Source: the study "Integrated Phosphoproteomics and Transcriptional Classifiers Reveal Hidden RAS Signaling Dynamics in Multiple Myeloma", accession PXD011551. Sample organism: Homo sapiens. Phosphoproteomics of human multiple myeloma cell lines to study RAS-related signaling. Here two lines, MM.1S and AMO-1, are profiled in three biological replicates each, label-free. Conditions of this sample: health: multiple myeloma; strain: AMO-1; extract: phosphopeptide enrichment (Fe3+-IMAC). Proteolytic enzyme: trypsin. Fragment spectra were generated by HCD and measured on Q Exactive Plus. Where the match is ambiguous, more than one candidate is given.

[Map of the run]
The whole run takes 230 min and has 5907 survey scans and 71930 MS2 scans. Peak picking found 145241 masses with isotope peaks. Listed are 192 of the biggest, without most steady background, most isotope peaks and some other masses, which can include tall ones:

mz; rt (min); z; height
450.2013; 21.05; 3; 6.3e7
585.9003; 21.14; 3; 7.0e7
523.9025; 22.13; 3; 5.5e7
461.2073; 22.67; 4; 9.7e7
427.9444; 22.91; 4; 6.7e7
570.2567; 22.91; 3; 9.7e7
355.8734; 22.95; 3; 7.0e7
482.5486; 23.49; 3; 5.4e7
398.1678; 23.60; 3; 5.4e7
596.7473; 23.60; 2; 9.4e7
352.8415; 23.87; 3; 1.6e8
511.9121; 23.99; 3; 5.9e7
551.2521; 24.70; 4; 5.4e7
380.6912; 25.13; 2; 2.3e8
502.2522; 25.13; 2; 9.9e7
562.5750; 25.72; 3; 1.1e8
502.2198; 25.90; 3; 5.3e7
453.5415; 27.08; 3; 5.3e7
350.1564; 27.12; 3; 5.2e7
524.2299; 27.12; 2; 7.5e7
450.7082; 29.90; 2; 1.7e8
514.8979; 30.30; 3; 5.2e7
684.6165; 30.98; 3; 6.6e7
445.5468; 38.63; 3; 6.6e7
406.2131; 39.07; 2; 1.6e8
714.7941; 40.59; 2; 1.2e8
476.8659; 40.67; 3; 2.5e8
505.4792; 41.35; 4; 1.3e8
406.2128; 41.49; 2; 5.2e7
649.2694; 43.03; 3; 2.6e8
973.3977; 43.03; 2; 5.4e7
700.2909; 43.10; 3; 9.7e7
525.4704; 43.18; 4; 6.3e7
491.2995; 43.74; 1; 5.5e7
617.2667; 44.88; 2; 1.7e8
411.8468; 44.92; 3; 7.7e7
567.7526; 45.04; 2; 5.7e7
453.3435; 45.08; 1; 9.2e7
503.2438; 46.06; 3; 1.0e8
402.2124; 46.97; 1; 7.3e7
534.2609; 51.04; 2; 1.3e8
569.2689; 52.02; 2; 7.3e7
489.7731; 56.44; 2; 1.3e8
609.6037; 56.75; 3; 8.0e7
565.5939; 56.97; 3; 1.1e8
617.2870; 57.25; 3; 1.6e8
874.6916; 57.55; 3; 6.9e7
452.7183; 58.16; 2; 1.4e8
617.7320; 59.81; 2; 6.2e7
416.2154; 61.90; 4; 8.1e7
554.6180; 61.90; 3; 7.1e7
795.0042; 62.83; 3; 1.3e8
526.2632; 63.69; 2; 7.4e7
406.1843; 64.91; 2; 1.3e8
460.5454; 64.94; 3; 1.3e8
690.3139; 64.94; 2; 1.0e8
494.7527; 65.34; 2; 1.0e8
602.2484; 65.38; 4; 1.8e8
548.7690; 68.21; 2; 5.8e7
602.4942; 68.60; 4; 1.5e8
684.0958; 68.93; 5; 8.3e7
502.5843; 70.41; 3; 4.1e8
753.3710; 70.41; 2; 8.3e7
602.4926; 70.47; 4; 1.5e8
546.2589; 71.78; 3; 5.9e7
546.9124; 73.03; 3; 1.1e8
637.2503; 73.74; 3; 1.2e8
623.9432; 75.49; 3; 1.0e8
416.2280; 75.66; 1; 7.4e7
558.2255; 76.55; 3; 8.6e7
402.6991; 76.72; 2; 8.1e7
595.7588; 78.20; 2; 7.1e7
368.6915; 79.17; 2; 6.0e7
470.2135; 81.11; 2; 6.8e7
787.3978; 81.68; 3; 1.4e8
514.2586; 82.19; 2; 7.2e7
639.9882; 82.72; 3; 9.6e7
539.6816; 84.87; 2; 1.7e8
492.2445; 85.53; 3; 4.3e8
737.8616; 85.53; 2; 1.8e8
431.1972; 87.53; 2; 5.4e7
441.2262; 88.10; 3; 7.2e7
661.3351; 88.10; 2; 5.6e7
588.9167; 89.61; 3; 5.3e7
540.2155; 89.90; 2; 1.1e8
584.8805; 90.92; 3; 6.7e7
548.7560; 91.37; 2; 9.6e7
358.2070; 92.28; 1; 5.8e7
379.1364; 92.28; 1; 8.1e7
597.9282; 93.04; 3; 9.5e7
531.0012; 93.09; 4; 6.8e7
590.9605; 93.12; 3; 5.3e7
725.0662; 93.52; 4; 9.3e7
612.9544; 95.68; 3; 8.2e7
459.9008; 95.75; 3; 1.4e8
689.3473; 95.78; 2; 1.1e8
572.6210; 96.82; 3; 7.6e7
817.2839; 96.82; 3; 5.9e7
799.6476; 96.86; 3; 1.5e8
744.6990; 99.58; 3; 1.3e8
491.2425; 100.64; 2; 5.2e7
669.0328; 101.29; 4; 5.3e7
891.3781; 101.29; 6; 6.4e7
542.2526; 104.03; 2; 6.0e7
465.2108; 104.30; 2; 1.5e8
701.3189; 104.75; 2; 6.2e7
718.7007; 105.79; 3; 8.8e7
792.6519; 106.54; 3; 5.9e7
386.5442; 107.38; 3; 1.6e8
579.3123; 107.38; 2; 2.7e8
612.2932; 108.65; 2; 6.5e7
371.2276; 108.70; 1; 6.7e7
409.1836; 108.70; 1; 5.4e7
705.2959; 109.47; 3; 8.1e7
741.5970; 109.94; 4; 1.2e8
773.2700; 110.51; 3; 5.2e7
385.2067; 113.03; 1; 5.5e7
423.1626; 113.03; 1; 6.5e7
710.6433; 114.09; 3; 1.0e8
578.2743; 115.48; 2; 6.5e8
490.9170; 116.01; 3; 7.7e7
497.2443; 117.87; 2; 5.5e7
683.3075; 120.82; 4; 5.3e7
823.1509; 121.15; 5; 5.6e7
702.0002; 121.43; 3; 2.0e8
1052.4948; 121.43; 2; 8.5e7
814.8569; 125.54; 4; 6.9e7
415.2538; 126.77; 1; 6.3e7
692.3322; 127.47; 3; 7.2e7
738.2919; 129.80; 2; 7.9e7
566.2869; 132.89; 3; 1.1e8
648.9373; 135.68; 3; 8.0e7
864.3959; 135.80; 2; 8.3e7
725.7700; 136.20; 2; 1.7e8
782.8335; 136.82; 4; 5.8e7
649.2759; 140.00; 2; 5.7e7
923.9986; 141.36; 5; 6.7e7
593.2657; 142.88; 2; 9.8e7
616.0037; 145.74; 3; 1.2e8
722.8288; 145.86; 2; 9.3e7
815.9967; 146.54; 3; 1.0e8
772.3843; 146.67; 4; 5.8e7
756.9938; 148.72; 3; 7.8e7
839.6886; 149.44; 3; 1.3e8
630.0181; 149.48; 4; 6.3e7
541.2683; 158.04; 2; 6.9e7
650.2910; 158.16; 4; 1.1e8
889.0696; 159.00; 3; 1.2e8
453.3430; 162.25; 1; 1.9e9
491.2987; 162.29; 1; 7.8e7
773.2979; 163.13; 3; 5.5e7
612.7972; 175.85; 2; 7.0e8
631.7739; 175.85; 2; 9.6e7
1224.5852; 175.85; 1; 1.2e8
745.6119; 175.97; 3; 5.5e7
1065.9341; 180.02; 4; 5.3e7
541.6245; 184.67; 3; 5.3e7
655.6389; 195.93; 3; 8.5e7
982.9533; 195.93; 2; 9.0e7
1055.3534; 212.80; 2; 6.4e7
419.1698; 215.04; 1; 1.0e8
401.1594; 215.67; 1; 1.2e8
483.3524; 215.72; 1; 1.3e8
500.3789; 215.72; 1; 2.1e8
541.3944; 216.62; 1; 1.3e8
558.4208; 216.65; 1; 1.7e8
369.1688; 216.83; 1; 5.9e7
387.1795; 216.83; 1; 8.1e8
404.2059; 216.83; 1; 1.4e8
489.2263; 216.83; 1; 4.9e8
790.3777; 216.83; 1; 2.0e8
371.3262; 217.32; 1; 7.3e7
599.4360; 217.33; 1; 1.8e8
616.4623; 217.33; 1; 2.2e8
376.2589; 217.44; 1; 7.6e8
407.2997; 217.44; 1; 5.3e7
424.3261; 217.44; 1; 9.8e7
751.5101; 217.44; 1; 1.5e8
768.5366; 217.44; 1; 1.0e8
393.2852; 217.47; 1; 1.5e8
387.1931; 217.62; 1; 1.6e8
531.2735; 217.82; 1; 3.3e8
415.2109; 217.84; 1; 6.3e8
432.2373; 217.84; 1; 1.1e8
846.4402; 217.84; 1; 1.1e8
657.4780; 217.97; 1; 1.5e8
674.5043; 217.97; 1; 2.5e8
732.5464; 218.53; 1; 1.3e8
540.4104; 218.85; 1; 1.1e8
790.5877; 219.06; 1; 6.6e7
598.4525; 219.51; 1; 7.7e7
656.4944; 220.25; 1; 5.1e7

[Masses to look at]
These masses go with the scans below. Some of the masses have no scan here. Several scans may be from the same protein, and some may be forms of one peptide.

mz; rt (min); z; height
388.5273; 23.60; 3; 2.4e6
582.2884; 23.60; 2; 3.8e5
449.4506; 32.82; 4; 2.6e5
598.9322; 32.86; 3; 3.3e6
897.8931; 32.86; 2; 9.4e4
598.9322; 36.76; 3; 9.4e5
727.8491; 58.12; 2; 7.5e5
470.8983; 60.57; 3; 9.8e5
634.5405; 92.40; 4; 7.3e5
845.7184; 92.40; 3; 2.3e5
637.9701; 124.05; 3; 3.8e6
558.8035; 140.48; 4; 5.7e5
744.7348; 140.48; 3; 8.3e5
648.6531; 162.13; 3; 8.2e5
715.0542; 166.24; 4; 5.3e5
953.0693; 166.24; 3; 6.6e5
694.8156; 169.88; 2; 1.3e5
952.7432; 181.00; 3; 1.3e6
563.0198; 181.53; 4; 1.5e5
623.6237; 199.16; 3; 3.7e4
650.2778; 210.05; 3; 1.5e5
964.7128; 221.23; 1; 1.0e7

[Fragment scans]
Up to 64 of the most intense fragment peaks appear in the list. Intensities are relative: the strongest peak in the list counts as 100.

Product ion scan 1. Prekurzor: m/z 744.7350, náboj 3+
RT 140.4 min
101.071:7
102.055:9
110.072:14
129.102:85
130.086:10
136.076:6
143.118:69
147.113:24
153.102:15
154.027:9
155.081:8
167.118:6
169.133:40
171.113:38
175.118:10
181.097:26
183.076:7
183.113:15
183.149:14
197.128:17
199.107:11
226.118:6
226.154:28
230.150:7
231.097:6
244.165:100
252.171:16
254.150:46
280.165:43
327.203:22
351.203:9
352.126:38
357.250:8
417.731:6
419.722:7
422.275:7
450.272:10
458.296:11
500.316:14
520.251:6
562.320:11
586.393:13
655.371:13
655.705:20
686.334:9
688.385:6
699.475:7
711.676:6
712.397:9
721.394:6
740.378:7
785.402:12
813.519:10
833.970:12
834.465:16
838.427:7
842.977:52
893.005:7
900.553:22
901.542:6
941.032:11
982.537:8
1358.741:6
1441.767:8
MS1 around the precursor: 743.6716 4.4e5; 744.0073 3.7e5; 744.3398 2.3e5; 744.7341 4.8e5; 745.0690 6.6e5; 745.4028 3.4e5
First choice: AVT(ph)PVPTKTEEVSNLKTLPK
Assignment confidence: firm
Source protein: La-related protein 1 (LARP1, Q6PKG0)
Marked peaks:
  244.17 y2+
  129.10 y1-H2O+
  143.12 a2+
  842.98 y15++
  254.15 b3-H3PO4+
  169.13 internal PV-CO
  352.13 b3+
  171.11 b2+
  226.15 y2-H2O+
  181.10 internal PT-H2O
  147.11 y1+
  900.55 y8+
  327.20 internal PTK
  197.13 internal PV
  834.47 y15-NH3++
  153.10 b2-H2O+
  500.32 y9++
  586.39 y5+
  833.97 y15-H2O++
  458.30 y4+
  941.03 y17++
  199.11 internal PT
  450.27 b5-H3PO4+
  130.09 y1-NH3+
  813.52 y7+
  102.06 imm. E
  686.33 internal PTKTEE
  351.20 b4-H3PO4+
  357.25 y3+
  699.48 y6+
  230.15 internal TK
  231.10 internal TE
  1358.74 y12+

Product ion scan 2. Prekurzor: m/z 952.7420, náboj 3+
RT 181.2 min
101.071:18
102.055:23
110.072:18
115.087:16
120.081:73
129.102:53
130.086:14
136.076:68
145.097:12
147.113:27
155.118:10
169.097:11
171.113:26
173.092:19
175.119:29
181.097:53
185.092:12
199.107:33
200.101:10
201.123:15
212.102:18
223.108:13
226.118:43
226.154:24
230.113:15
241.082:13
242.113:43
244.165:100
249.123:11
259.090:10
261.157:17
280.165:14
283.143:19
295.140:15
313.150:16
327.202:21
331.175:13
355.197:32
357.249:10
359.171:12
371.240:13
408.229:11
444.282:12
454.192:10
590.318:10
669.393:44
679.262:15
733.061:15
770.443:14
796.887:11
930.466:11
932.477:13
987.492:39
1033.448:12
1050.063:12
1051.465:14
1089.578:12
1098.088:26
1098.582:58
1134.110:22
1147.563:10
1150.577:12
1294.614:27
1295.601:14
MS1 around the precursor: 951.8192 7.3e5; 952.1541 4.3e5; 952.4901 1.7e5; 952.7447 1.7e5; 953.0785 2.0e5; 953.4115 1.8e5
First choice: TASISSS(ph)PSEGT(ph)PTVGSYGC(cam)TPQSLPK
Assignment confidence: speculative
Competing matches: TAS(ph)ISSS(ph)PSEGTPTVGSYGC(cam)TPQSLPK, speculative; TASISSS(ph)PSEGTPT(ph)VGSYGC(cam)TPQSLPK, speculative; TAS(ph)ISSSPSEGT(ph)PTVGSYGC(cam)TPQSLPK, speculative
Too few site-determining ions to place the modification firmly.
Source protein: La-related protein 1 (LARP1, Q6PKG0), if the peptide is right
Marked peaks (top candidate):
  244.17 y2+
  136.08 imm. Y
  129.10 y1-H2O+
  669.39 y6+
  242.11 b3-H2O+
  987.49 y9+
  355.20 b4-H2O+
  147.11 y1+
  1294.61 y12+
  226.15 y2-H2O+
  102.06 imm. E
  173.09 b2+
  101.07 imm. Q
  313.15 internal PQS
  295.14 internal PQS-H2O
  770.44 y7+
  130.09 y1-NH3+
  145.10 a2+
  444.28 y4+
  930.47 y8+
  357.25 y3+

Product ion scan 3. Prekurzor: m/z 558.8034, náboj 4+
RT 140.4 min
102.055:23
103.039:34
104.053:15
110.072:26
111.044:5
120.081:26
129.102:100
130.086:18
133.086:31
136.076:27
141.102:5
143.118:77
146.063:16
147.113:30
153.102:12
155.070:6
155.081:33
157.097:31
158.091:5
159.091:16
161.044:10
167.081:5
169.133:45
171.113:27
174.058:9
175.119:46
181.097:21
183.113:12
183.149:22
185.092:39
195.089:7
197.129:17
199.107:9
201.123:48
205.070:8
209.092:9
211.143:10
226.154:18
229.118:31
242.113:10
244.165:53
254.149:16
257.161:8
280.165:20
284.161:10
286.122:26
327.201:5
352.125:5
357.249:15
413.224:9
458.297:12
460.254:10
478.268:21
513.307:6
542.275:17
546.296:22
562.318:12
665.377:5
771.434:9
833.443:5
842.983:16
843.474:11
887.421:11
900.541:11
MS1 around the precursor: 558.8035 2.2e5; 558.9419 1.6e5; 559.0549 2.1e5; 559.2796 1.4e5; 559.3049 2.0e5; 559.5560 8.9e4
Same neutral mass as scan 1, at another charge and at about the same time. Recurring here: that scan's b2+, b3+, y1+, y2+, y3+, y4+ and y15++.
First choice: AVT(ph)PVPTKTEEVSNLKTLPK
Assignment confidence: good
Source protein: La-related protein 1 (LARP1, Q6PKG0)
Marked peaks:
  129.10 y1-H2O+
  143.12 a2+
  244.17 y2+
  147.11 y1+
  171.11 b2+
  102.06 imm. E
  130.09 y1-NH3+
  226.15 y2-H2O+
  842.98 y15++
  254.15 b3-H3PO4+
  357.25 y3+
  562.32 y15+++
  153.10 b2-H2O+
  458.30 y4+
  352.13 b3+
  327.20 internal PTK

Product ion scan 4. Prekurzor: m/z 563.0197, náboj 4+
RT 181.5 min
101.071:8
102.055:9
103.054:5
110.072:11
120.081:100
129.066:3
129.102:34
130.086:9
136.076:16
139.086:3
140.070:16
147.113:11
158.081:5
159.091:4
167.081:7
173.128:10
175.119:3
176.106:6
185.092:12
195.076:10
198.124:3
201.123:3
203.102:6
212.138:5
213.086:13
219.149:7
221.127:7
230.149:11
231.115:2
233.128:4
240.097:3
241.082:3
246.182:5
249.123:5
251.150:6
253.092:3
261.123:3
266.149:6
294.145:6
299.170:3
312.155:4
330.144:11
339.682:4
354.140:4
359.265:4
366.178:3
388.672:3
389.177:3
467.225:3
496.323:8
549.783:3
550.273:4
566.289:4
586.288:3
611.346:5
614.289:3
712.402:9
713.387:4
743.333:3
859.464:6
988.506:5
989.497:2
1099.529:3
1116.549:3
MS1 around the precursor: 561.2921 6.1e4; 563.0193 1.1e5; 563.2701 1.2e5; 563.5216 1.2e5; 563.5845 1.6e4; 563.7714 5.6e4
First choice: ETVFTKS(ph)PYQEFTDHLVK
Assignment confidence: fair
Competing matches: ET(ph)VFTKSPYQEFTDHLVK, speculative; ETVFT(ph)KSPYQEFTDHLVK, speculative; ETVFTKSPY(ph)QEFTDHLVK, speculative
Too few site-determining ions to place the modification firmly.
Source protein: Small ribosomal subunit protein uS5 (RPS2, P15880)
Marked peaks (top candidate):
  120.08 imm. F
  129.10 y1-H2O+
  136.08 imm. Y
  213.09 b2-H2O+
  230.15 internal TK
  147.11 y1+
  110.07 imm. H
  173.13 internal TV-CO
  130.09 y1-NH3+
  102.06 a1+
  712.40 y6+
  496.32 y4+
  101.07 imm. Q
  221.13 internal FT-CO
  203.10 a2+
  251.15 internal HL
  859.46 y7+
  611.35 y5+
  249.12 internal FT
  988.51 y8+
  246.18 y2+
  212.14 internal TK-H2O
  312.16 b3-H2O+
  233.13 internal PY-CO
  550.27 y9-NH3++
  359.27 y3+
  354.14 internal TDH
  201.12 internal TV
  467.23 internal TDHL
  1099.53 y9-NH3+
  366.18 internal DHL
  549.78 y9-H2O++
  261.12 internal PY
  253.09 internal DH

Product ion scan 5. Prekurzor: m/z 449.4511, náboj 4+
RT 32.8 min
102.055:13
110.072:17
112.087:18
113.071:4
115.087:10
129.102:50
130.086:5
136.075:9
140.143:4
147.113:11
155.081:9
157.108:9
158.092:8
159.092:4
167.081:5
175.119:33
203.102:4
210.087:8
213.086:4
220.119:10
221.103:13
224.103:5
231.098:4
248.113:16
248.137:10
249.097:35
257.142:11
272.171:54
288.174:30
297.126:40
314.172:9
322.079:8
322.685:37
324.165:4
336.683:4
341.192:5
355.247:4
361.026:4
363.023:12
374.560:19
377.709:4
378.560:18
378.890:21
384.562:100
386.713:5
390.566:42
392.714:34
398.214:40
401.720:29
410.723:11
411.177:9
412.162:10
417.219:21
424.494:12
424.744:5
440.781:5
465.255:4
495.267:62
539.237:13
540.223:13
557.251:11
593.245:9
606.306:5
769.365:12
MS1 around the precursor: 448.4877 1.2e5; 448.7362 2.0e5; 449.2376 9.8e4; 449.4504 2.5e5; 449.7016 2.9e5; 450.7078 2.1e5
First choice: QHYQKETESAPGS(ph)PR
Assignment confidence: good
Source protein: La-related protein 1 (LARP1, Q6PKG0)
Marked peaks:
  495.27 y5-H3PO4+
  272.17 y2+
  297.13 y5++
  398.21 y4-H3PO4+
  249.10 b2-NH3+
  175.12 y1+
  112.09 imm. R-NH3
  110.07 imm. H
  248.11 b2-H2O+
  539.24 b4-H2O+
  102.06 imm. E
  540.22 b4-NH3+
  557.25 b4+
  248.14 y5-H3PO4++
  412.16 b3-NH3+
  411.18 b3-H2O+
  157.11 y1-H2O+
  136.08 imm. Y
  593.25 y5+
  322.08 internal PGS(ph)
  158.09 y1-NH3+
  341.19 y3-H3PO4+

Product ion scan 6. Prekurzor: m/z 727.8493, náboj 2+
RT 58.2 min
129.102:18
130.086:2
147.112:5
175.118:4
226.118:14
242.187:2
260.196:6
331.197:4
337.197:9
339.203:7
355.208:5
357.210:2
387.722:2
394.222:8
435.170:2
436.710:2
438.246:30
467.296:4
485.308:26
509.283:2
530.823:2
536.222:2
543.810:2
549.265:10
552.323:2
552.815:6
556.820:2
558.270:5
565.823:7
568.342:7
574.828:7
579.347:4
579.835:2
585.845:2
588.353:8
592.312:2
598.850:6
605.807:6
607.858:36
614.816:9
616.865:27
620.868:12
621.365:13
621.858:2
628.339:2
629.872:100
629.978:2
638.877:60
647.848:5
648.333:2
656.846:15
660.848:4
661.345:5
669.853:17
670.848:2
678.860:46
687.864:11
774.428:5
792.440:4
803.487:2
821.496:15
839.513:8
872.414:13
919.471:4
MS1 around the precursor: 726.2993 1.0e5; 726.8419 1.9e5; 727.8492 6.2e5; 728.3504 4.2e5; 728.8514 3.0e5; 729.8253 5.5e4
First choice: TPRT(ph)PRT(ph)PQLK
Assignment confidence: fair
Competing matches: T(ph)PRTPRT(ph)PQLK, speculative
Too few site-determining ions to place the modification firmly.
Source protein: La-related protein 1 (LARP1, Q6PKG0)
Marked peaks (top candidate):
  678.86 p-H3PO4++
  438.25 b4-H3PO4+
  485.31 y4+
  129.10 y1-H2O+
  821.50 y7-H3PO4+
  872.41 b7-H3PO4+
  549.27 b9-H3PO4++
  337.20 b3-H2O+
  339.20 internal PQL
  568.34 y5-H3PO4+
  260.20 y2+
  605.81 b10-H3PO4++
  147.11 y1+
  355.21 b3+
  467.30 y4-H2O+
  919.47 y7+
  242.19 y2-H2O+
  536.22 b4+
  436.71 b7-H3PO4++
  628.34 y10-H3PO4++
  130.09 y1-NH3+

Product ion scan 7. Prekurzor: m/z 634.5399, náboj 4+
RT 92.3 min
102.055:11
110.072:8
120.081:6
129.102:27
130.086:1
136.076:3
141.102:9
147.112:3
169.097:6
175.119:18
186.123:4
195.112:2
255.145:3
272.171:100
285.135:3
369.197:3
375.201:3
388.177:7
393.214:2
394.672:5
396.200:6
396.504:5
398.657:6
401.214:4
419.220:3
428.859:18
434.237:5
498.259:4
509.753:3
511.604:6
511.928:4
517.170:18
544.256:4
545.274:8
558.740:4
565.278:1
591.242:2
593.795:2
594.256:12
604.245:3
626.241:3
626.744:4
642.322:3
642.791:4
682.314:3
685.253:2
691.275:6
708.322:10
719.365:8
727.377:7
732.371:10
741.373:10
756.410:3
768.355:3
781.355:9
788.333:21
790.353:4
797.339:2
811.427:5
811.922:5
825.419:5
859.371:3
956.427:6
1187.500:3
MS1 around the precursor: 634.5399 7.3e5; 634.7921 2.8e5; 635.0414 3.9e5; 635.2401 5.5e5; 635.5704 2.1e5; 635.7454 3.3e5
First choice: AC(cam)RPPGS(ph)PGRAPPPTPAPSGC(cam)DPR
Assignment confidence: firm
Source protein: Protein phosphatase 1 regulatory subunit 3D (PPP1R3D, O95685)
Marked peaks:
  272.17 y2+
  788.33 y7+
  428.86 b12+++
  517.17 internal PSGC(cam)D
  175.12 y1+
  594.26 b11++
  708.32 b7-H3PO4+
  741.37 b15-H3PO4++
  141.10 internal AP-CO
  781.36 b15-H2O++
  545.27 b11-H3PO4++
  388.18 b3+
  691.28 y6+
  169.10 internal AP
  956.43 y9+
  394.67 y7++
  825.42 b17-H3PO4++
  396.50 b11+++
  790.35 b15++
  642.79 b12++
  558.74 b10++
  255.15 y2-NH3+
  509.75 b10-H3PO4++
  642.32 b13-H3PO4++
  682.31 b13-H2O++
  604.25 y5+
  1187.50 b11+
  859.37 y8+
  593.80 b12-H3PO4++
  195.11 internal PP
  393.21 internal PPPT

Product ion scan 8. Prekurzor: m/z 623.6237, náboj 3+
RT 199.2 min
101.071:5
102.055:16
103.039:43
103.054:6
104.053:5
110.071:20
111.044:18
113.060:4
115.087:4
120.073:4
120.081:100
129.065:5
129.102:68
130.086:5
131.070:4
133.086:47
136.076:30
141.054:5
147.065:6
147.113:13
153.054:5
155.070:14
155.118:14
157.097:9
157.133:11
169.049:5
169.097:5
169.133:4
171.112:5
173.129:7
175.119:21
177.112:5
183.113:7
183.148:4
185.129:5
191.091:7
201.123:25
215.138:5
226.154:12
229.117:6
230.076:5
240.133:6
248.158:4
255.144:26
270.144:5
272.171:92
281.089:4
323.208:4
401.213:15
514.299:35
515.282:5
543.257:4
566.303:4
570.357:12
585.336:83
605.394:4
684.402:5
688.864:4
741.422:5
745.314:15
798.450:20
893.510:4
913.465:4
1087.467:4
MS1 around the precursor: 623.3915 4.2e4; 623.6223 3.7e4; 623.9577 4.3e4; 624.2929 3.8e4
First choice: SLS(ph)C(cam)LSDLDGGVALEPR
Assignment confidence: tentative
Competing matches: SLSC(cam)LS(ph)DLDGGVALEPR, tentative; S(ph)LSC(cam)LSDLDGGVALEPR, speculative
Too few site-determining ions to place the modification firmly.
Source protein: Protein phosphatase 1 regulatory subunit 3D (PPP1R3D, O95685)
Marked peaks (top candidate):
  272.17 y2+
  585.34 y5+
  514.30 y4+
  255.14 y2-NH3+
  201.12 b2+
  175.12 y1+
  798.45 y8+
  102.06 imm. E
  401.21 y3+
  745.31 b7-H3PO4+
  183.11 b2-H2O+
  173.13 a2+
  684.40 y6+
  741.42 y7+
  270.14 b3-H3PO4+
  230.08 internal DGG
  913.47 y9+
  543.26 b5-H3PO4+
  1087.47 b11-H3PO4+

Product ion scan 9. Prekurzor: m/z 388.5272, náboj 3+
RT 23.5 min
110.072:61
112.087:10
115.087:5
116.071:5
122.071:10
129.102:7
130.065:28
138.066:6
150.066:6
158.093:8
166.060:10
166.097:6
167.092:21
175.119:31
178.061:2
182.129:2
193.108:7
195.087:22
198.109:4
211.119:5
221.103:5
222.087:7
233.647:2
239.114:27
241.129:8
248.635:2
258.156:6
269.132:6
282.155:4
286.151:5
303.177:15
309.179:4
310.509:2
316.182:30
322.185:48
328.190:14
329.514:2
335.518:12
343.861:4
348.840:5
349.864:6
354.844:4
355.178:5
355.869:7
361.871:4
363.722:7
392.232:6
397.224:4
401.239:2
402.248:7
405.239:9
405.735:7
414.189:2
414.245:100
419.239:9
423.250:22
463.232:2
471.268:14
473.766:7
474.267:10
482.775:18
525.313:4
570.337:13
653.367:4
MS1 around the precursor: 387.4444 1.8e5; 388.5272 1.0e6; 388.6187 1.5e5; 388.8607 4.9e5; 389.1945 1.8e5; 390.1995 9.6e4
First choice: THTRVS(ph)VQR
Assignment confidence: firm
Source protein: Small ribosomal subunit protein uS5 (RPS2, P15880)
Marked peaks:
  414.25 y7-H3PO4++
  110.07 imm. H
  175.12 y1+
  239.11 b2+
  482.78 y8-H3PO4++
  303.18 y2+
  471.27 y4-H3PO4+
  570.34 y5-H3PO4+
  112.09 imm. R-NH3
  158.09 y1-NH3+
  402.25 y3+
  355.87 p-H3PO4+++
  363.72 y6-H3PO4++
  258.16 internal TR
  286.15 y2-NH3+
  355.18 y8+++ iso1
  211.12 a2+
  221.10 b2-H2O+
  354.84 y8+++
  248.64 b4++
  463.23 y7++

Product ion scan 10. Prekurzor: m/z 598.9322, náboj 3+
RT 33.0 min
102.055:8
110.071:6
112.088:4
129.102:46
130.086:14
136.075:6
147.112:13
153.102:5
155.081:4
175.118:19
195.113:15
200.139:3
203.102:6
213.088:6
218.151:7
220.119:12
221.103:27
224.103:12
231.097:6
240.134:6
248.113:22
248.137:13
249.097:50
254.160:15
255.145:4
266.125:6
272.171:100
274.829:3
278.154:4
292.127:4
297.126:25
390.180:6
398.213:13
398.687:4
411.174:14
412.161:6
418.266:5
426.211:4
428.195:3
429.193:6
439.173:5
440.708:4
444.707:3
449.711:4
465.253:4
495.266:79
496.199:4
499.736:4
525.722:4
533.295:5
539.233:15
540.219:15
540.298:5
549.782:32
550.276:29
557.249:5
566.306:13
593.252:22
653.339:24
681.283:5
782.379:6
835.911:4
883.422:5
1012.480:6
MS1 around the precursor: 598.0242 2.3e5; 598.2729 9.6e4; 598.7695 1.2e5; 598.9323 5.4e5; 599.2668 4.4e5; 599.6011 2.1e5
The same neutral mass as scan 5, at another charge and at about the same time. The peaks in common include that scan's b4+, y1+, y2+, y5+ and y5++.
First choice: QHYQKETESAPGS(ph)PR
Assignment confidence: firm
Source protein: La-related protein 1 (LARP1, Q6PKG0)
Marked peaks:
  272.17 y2+
  495.27 y5-H3PO4+
  249.10 b2-NH3+
  297.13 y5++
  653.34 y7-H3PO4+
  593.25 y5+
  248.11 b2-H2O+
  175.12 y1+
  539.23 b4-H2O+
  254.16 y2-H2O+
  540.22 b4-NH3+
  411.17 b3-H2O+
  398.21 y4-H3PO4+
  248.14 y5-H3PO4++
  566.31 y6-H3PO4+
  102.06 imm. E
  110.07 imm. H
  782.38 y8-H3PO4+
  266.13 b2+
  231.10 internal ET
  136.08 imm. Y
  203.10 internal ET-CO
  1012.48 y10-H3PO4+
  213.09 internal ET-H2O
  429.19 b3+
  412.16 b3-NH3+
  883.42 y9-H3PO4+
  439.17 y3+
  557.25 b4+
  255.15 y2-NH3+
  496.20 y4+
  449.71 b7-NH3++
  112.09 imm. R-NH3
  155.08 internal PG
  398.69 b6-H2O++

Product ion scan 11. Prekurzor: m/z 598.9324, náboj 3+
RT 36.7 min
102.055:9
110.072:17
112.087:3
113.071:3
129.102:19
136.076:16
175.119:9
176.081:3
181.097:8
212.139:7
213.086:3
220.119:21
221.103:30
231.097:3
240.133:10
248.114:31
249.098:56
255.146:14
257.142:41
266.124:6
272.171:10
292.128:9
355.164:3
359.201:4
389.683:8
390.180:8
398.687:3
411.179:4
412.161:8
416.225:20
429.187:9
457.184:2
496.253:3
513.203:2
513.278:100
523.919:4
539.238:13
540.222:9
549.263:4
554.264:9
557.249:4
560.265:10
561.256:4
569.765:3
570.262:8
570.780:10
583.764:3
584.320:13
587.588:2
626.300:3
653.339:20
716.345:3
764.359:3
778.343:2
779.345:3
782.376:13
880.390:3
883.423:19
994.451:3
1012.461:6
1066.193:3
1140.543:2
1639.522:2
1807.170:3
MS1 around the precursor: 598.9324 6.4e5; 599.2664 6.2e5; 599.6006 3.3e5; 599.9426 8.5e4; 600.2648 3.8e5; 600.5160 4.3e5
Same neutral mass as scan 5, at another charge, but 4 min later. A modification may sit on another residue here, which would move the fragments between the two sites. The peaks in common include scan 5's b4+, y1+ and y2+.
First choice: QHYQKETES(ph)APGSPR
Assignment confidence: firm
Source protein: La-related protein 1 (LARP1, Q6PKG0)
Marked peaks:
  513.28 y5+
  249.10 b2-NH3+
  257.14 y5++
  248.11 b2-H2O+
  653.34 y7-H3PO4+
  416.23 y4+
  883.42 y9-H3PO4+
  110.07 imm. H
  136.08 imm. Y
  255.15 y2-NH3+
  539.24 b4-H2O+
  782.38 y8-H3PO4+
  584.32 y6+
  272.17 y2+
  570.78 y11-H3PO4++
  429.19 b3+
  540.22 b4-NH3+
  292.13 internal YQ
  175.12 y1+
  102.06 imm. E
  412.16 b3-NH3+
  266.12 b2+
  1012.46 y10-H3PO4+
  359.20 y3+
  557.25 b4+
  411.18 b3-H2O+
  549.26 internal YQKE
  398.69 b6-H2O++
  716.35 y13-H3PO4++
  496.25 y5-NH3+
  112.09 imm. R-NH3
  213.09 internal ET-H2O
  231.10 internal ET

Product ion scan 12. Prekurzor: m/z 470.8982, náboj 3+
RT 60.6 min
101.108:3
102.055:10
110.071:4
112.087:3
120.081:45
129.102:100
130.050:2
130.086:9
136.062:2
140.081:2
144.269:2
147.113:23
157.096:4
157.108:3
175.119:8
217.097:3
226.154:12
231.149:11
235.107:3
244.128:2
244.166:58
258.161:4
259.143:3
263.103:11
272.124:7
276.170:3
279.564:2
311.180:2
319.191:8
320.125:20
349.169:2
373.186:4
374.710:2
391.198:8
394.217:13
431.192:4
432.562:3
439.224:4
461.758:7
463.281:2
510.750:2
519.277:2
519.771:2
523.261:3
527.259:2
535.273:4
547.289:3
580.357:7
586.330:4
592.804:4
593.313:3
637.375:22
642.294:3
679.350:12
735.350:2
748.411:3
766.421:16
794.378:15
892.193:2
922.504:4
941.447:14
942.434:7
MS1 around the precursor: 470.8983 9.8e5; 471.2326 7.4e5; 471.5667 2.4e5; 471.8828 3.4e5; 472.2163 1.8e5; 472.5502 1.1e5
First choice: KFDGVEGPRT(ph)PK
Assignment confidence: firm
Source protein: La-related protein 1 (LARP1, Q6PKG0)
Marked peaks:
  129.10 y1-H2O+
  244.17 y2+
  120.08 imm. F
  147.11 y1+
  637.38 y6-H3PO4+
  320.13 internal FDG
  766.42 y7-H3PO4+
  226.15 y2-H2O+
  263.10 internal FD
  102.06 imm. E
  130.09 y1-NH3+
  391.20 b3+
  319.19 y6-H3PO4++
  580.36 y5-H3PO4+
  272.12 internal DGV
  461.76 y9-H3PO4++
  922.50 y9-H3PO4+
  431.19 b4-NH3+
  373.19 b3-H2O+
  258.16 b2-H2O+
  157.10 internal GV
  535.27 b10-H3PO4++
  592.80 y11-H3PO4++
  276.17 b2+
  547.29 b5+
  235.11 internal FD-CO
  101.11 a1+
  112.09 imm. R-NH3
  259.14 b2-NH3+
  311.18 internal GPR
  519.28 y10-H3PO4++
  735.35 y6+
  510.75 y9++

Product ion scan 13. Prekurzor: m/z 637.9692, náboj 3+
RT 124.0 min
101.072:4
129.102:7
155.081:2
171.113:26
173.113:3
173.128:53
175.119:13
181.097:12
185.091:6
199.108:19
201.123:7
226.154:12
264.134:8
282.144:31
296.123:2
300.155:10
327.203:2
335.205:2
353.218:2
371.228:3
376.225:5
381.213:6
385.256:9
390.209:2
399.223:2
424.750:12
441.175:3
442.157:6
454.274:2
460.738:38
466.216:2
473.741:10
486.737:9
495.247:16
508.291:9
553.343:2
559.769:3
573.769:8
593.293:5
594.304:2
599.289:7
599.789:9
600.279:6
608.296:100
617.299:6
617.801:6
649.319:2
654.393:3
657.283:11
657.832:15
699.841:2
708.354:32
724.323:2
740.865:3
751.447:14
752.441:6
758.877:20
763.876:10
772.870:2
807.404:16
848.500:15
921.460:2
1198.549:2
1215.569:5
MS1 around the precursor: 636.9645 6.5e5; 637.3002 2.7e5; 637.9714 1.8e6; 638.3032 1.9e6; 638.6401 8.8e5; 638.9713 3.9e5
First choice: SLPTTVPES(ph)PNYRNTR
Assignment confidence: firm
Source protein: La-related protein 1 (LARP1, Q6PKG0)
Marked peaks:
  608.30 y10-H3PO4++
  173.13 a2+
  460.74 y7++
  708.35 y12-H3PO4++
  282.14 internal PTT-H2O
  171.11 internal PT-CO
  758.88 y13-H3PO4++
  199.11 internal PT
  807.40 y14-H3PO4++
  495.25 y8-H3PO4++
  657.83 y11-H3PO4++
  175.12 y1+
  181.10 internal PT-H2O
  657.28 y10++
  300.16 internal PTT
  201.12 b2+
  381.21 b4-H2O+
  371.23 a4+
  559.77 y9-H3PO4++
  399.22 b4+
  390.21 y3+

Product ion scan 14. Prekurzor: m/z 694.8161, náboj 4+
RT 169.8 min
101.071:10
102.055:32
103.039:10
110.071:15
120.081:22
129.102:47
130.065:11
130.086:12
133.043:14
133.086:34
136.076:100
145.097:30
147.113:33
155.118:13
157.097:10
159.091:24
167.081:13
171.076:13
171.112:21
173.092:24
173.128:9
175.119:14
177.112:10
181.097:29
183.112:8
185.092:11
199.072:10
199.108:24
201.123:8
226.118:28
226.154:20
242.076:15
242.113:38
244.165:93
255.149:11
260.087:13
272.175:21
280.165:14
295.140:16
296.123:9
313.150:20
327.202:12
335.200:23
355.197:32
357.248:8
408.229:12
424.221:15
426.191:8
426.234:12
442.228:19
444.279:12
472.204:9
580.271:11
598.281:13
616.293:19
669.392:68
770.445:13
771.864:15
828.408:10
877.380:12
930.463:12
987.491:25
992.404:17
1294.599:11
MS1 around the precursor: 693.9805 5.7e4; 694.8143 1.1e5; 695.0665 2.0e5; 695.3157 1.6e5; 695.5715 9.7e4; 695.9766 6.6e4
First choice: TASISSS(ph)PSEGTPTVGSYGC(cam)TPQSLPK
Assignment confidence: speculative
Competing matches: TAS(ph)ISSSPSEGTPTVGSYGC(cam)TPQSLPK, speculative; TASISSSPSEGT(ph)PTVGSYGC(cam)TPQSLPK, speculative; TASISS(ph)SPSEGTPTVGSYGC(cam)TPQSLPK, speculative
Too few site-determining ions to place the modification firmly.
Source protein: La-related protein 1 (LARP1, Q6PKG0), if the peptide is right
Marked peaks (top candidate):
  136.08 imm. Y
  244.17 y2+
  669.39 y6+
  129.10 y1-H2O+
  242.11 b3-H2O+
  147.11 y1+
  102.06 imm. E
  355.20 b4-H2O+
  145.10 a2+
  181.10 internal TP-H2O
  226.12 internal PQ
  987.49 y9+
  199.11 internal TP
  173.09 b2+
  335.20 y6++
  171.11 internal TP-CO
  226.15 y2-H2O+
  313.15 internal PQS
  616.29 b7-H3PO4+
  442.23 b5-H2O+
  295.14 internal PQS-H2O
  133.04 imm. C(cam)
  167.08 internal PS-H2O
  770.45 y7+
  130.09 y1-NH3+
  444.28 y4+
  426.23 internal PQSL
  930.46 y8+
  1294.60 y12+
  185.09 internal PS
  101.07 imm. Q
  157.10 internal VG
  173.13 internal SI-CO
  472.20 internal PSEGT
  357.25 y3+
  183.11 internal SI-H2O
  201.12 internal SI

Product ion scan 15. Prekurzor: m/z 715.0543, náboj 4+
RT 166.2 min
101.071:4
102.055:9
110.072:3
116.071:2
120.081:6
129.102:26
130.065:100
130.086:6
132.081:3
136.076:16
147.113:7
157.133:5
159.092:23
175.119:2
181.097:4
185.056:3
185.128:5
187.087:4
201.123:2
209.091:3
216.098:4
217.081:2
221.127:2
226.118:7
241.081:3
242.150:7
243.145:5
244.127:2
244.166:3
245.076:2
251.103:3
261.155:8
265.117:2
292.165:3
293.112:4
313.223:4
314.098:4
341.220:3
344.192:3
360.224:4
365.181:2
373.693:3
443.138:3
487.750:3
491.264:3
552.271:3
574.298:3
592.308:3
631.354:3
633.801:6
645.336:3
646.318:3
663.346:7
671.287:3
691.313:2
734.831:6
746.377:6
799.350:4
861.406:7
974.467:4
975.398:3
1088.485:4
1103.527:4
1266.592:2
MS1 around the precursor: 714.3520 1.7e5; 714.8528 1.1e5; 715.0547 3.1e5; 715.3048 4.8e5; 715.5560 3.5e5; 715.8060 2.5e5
First choice: KNTFTAWS(ph)DEESDYEIDDRDVNK
Assignment confidence: firm
Source protein: La-related protein 1 (LARP1, Q6PKG0)
Marked peaks:
  129.10 y1-H2O+
  159.09 imm. W
  136.08 imm. Y
  102.06 imm. E
  261.16 y2+
  147.11 y1+
  861.41 y7+
  663.35 b6+
  226.12 b2-NH3+
  120.08 imm. F
  633.80 y10++
  130.09 y1-NH3+
  734.83 y12++
  746.38 y6+
  243.15 b2+
  1103.53 y9+
  360.22 y3+
  799.35 y13++
  293.11 internal YE
  216.10 internal NT
  645.34 b6-H2O+
  373.69 y6++
  646.32 b6-NH3+
  631.35 y5+
  574.30 b5-H2O+
  592.31 b5+
  487.75 y8++
  491.26 b4+
  344.19 b3+
  552.27 y9++
  217.08 internal ES
  245.08 internal DE
  244.13 y2-NH3+
  365.18 y6-NH3++
  265.12 internal YE-CO
  1266.59 y10+
  691.31 y11++

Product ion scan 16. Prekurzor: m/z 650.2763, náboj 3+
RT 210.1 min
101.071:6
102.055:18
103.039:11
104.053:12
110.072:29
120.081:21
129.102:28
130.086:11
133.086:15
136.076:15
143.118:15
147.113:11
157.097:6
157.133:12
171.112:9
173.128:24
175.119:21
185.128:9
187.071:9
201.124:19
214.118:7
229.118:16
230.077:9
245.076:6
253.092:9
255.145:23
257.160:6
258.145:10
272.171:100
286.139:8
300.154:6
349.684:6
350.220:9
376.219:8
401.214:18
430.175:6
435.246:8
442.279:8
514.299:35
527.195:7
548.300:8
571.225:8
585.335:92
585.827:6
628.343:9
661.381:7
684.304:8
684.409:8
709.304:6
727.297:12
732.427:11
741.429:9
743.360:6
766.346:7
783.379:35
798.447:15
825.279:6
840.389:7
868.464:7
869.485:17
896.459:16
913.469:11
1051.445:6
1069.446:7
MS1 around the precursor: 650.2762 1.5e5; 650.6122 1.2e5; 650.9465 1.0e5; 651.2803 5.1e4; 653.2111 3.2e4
First choice: SLS(ph)C(cam)LS(ph)DLDGGVALEPR
Assignment confidence: good
Competing matches: S(ph)LSC(cam)LS(ph)DLDGGVALEPR, speculative
Too few site-determining ions to place the modification firmly.
Source protein: Protein phosphatase 1 regulatory subunit 3D (PPP1R3D, O95685)
Marked peaks (top candidate):
  272.17 y2+
  585.34 y5+
  514.30 y4+
  129.10 internal GV-CO
  173.13 a2+
  255.15 y2-NH3+
  175.12 y1+
  201.12 b2+
  401.21 y3+
  102.06 imm. E
  229.12 internal DL
  798.45 y8+
  143.12 internal VA-CO
  157.13 internal AL-CO
  913.47 y9+
  171.11 internal VA
  185.13 internal AL
  230.08 internal DGG
  741.43 y7+
  684.41 y6+
  286.14 internal LDG
  214.12 internal GGV
  825.28 b7-H3PO4+
  157.10 internal GV
  430.18 b4-H3PO4+

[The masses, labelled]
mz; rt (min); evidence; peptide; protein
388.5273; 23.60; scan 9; THTRVS(ph)VQR; RPS2
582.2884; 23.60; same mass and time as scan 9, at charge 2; THTRVS(ph)VQR; RPS2
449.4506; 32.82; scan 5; QHYQKETESAPGS(ph)PR; LARP1
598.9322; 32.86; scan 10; QHYQKETESAPGS(ph)PR; LARP1
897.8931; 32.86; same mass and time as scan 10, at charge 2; QHYQKETESAPGS(ph)PR; LARP1
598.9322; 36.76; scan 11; QHYQKETES(ph)APGSPR; LARP1
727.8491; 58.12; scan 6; TPRT(ph)PRT(ph)PQLK (site uncertain); LARP1
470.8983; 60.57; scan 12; KFDGVEGPRT(ph)PK; LARP1
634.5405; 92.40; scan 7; AC(cam)RPPGS(ph)PGRAPPPTPAPSGC(cam)DPR; PPP1R3D
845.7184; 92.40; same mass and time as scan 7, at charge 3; AC(cam)RPPGS(ph)PGRAPPPTPAPSGC(cam)DPR; PPP1R3D
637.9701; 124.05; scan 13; SLPTTVPES(ph)PNYRNTR; LARP1
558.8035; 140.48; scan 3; AVT(ph)PVPTKTEEVSNLKTLPK; LARP1
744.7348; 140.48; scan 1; AVT(ph)PVPTKTEEVSNLKTLPK; LARP1
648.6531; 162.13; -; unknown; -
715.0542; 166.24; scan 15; KNTFTAWS(ph)DEESDYEIDDRDVNK; LARP1
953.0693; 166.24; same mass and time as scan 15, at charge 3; KNTFTAWS(ph)DEESDYEIDDRDVNK; LARP1
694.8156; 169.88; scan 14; TASISSS(ph)PSEGTPTVGSYGC(cam)TPQSLPK (only a guess); LARP1, if the peptide is right
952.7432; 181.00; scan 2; TASISSS(ph)PSEGT(ph)PTVGSYGC(cam)TPQSLPK (only a guess); LARP1, if the peptide is right
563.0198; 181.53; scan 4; ETVFTKS(ph)PYQEFTDHLVK (site uncertain); RPS2
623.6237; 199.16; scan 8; SLS(ph)C(cam)LSDLDGGVALEPR (site uncertain); PPP1R3D
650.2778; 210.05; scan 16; SLS(ph)C(cam)LS(ph)DLDGGVALEPR (site uncertain); PPP1R3D
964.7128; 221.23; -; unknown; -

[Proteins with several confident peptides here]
- Scans 1, 3, 5, 6, 10, 11, 12, 13 and 15: 6 peptides of La-related protein 1 (LARP1, Q6PKG0). These scans cover residues 367-378, 509-543, 620-642 and 766-792 of its 1096 residues. Scans 2 and 14 may belong here too.
- Scans 4 and 9: 2 peptides of Small ribosomal subunit protein uS5 (RPS2, P15880). These scans cover residues 258-284 of its 293 residues.
- Scans 7, 8 and 16: 2 peptides of Protein phosphatase 1 regulatory subunit 3D (PPP1R3D, O95685). These scans cover residues 23-63 of its 299 residues.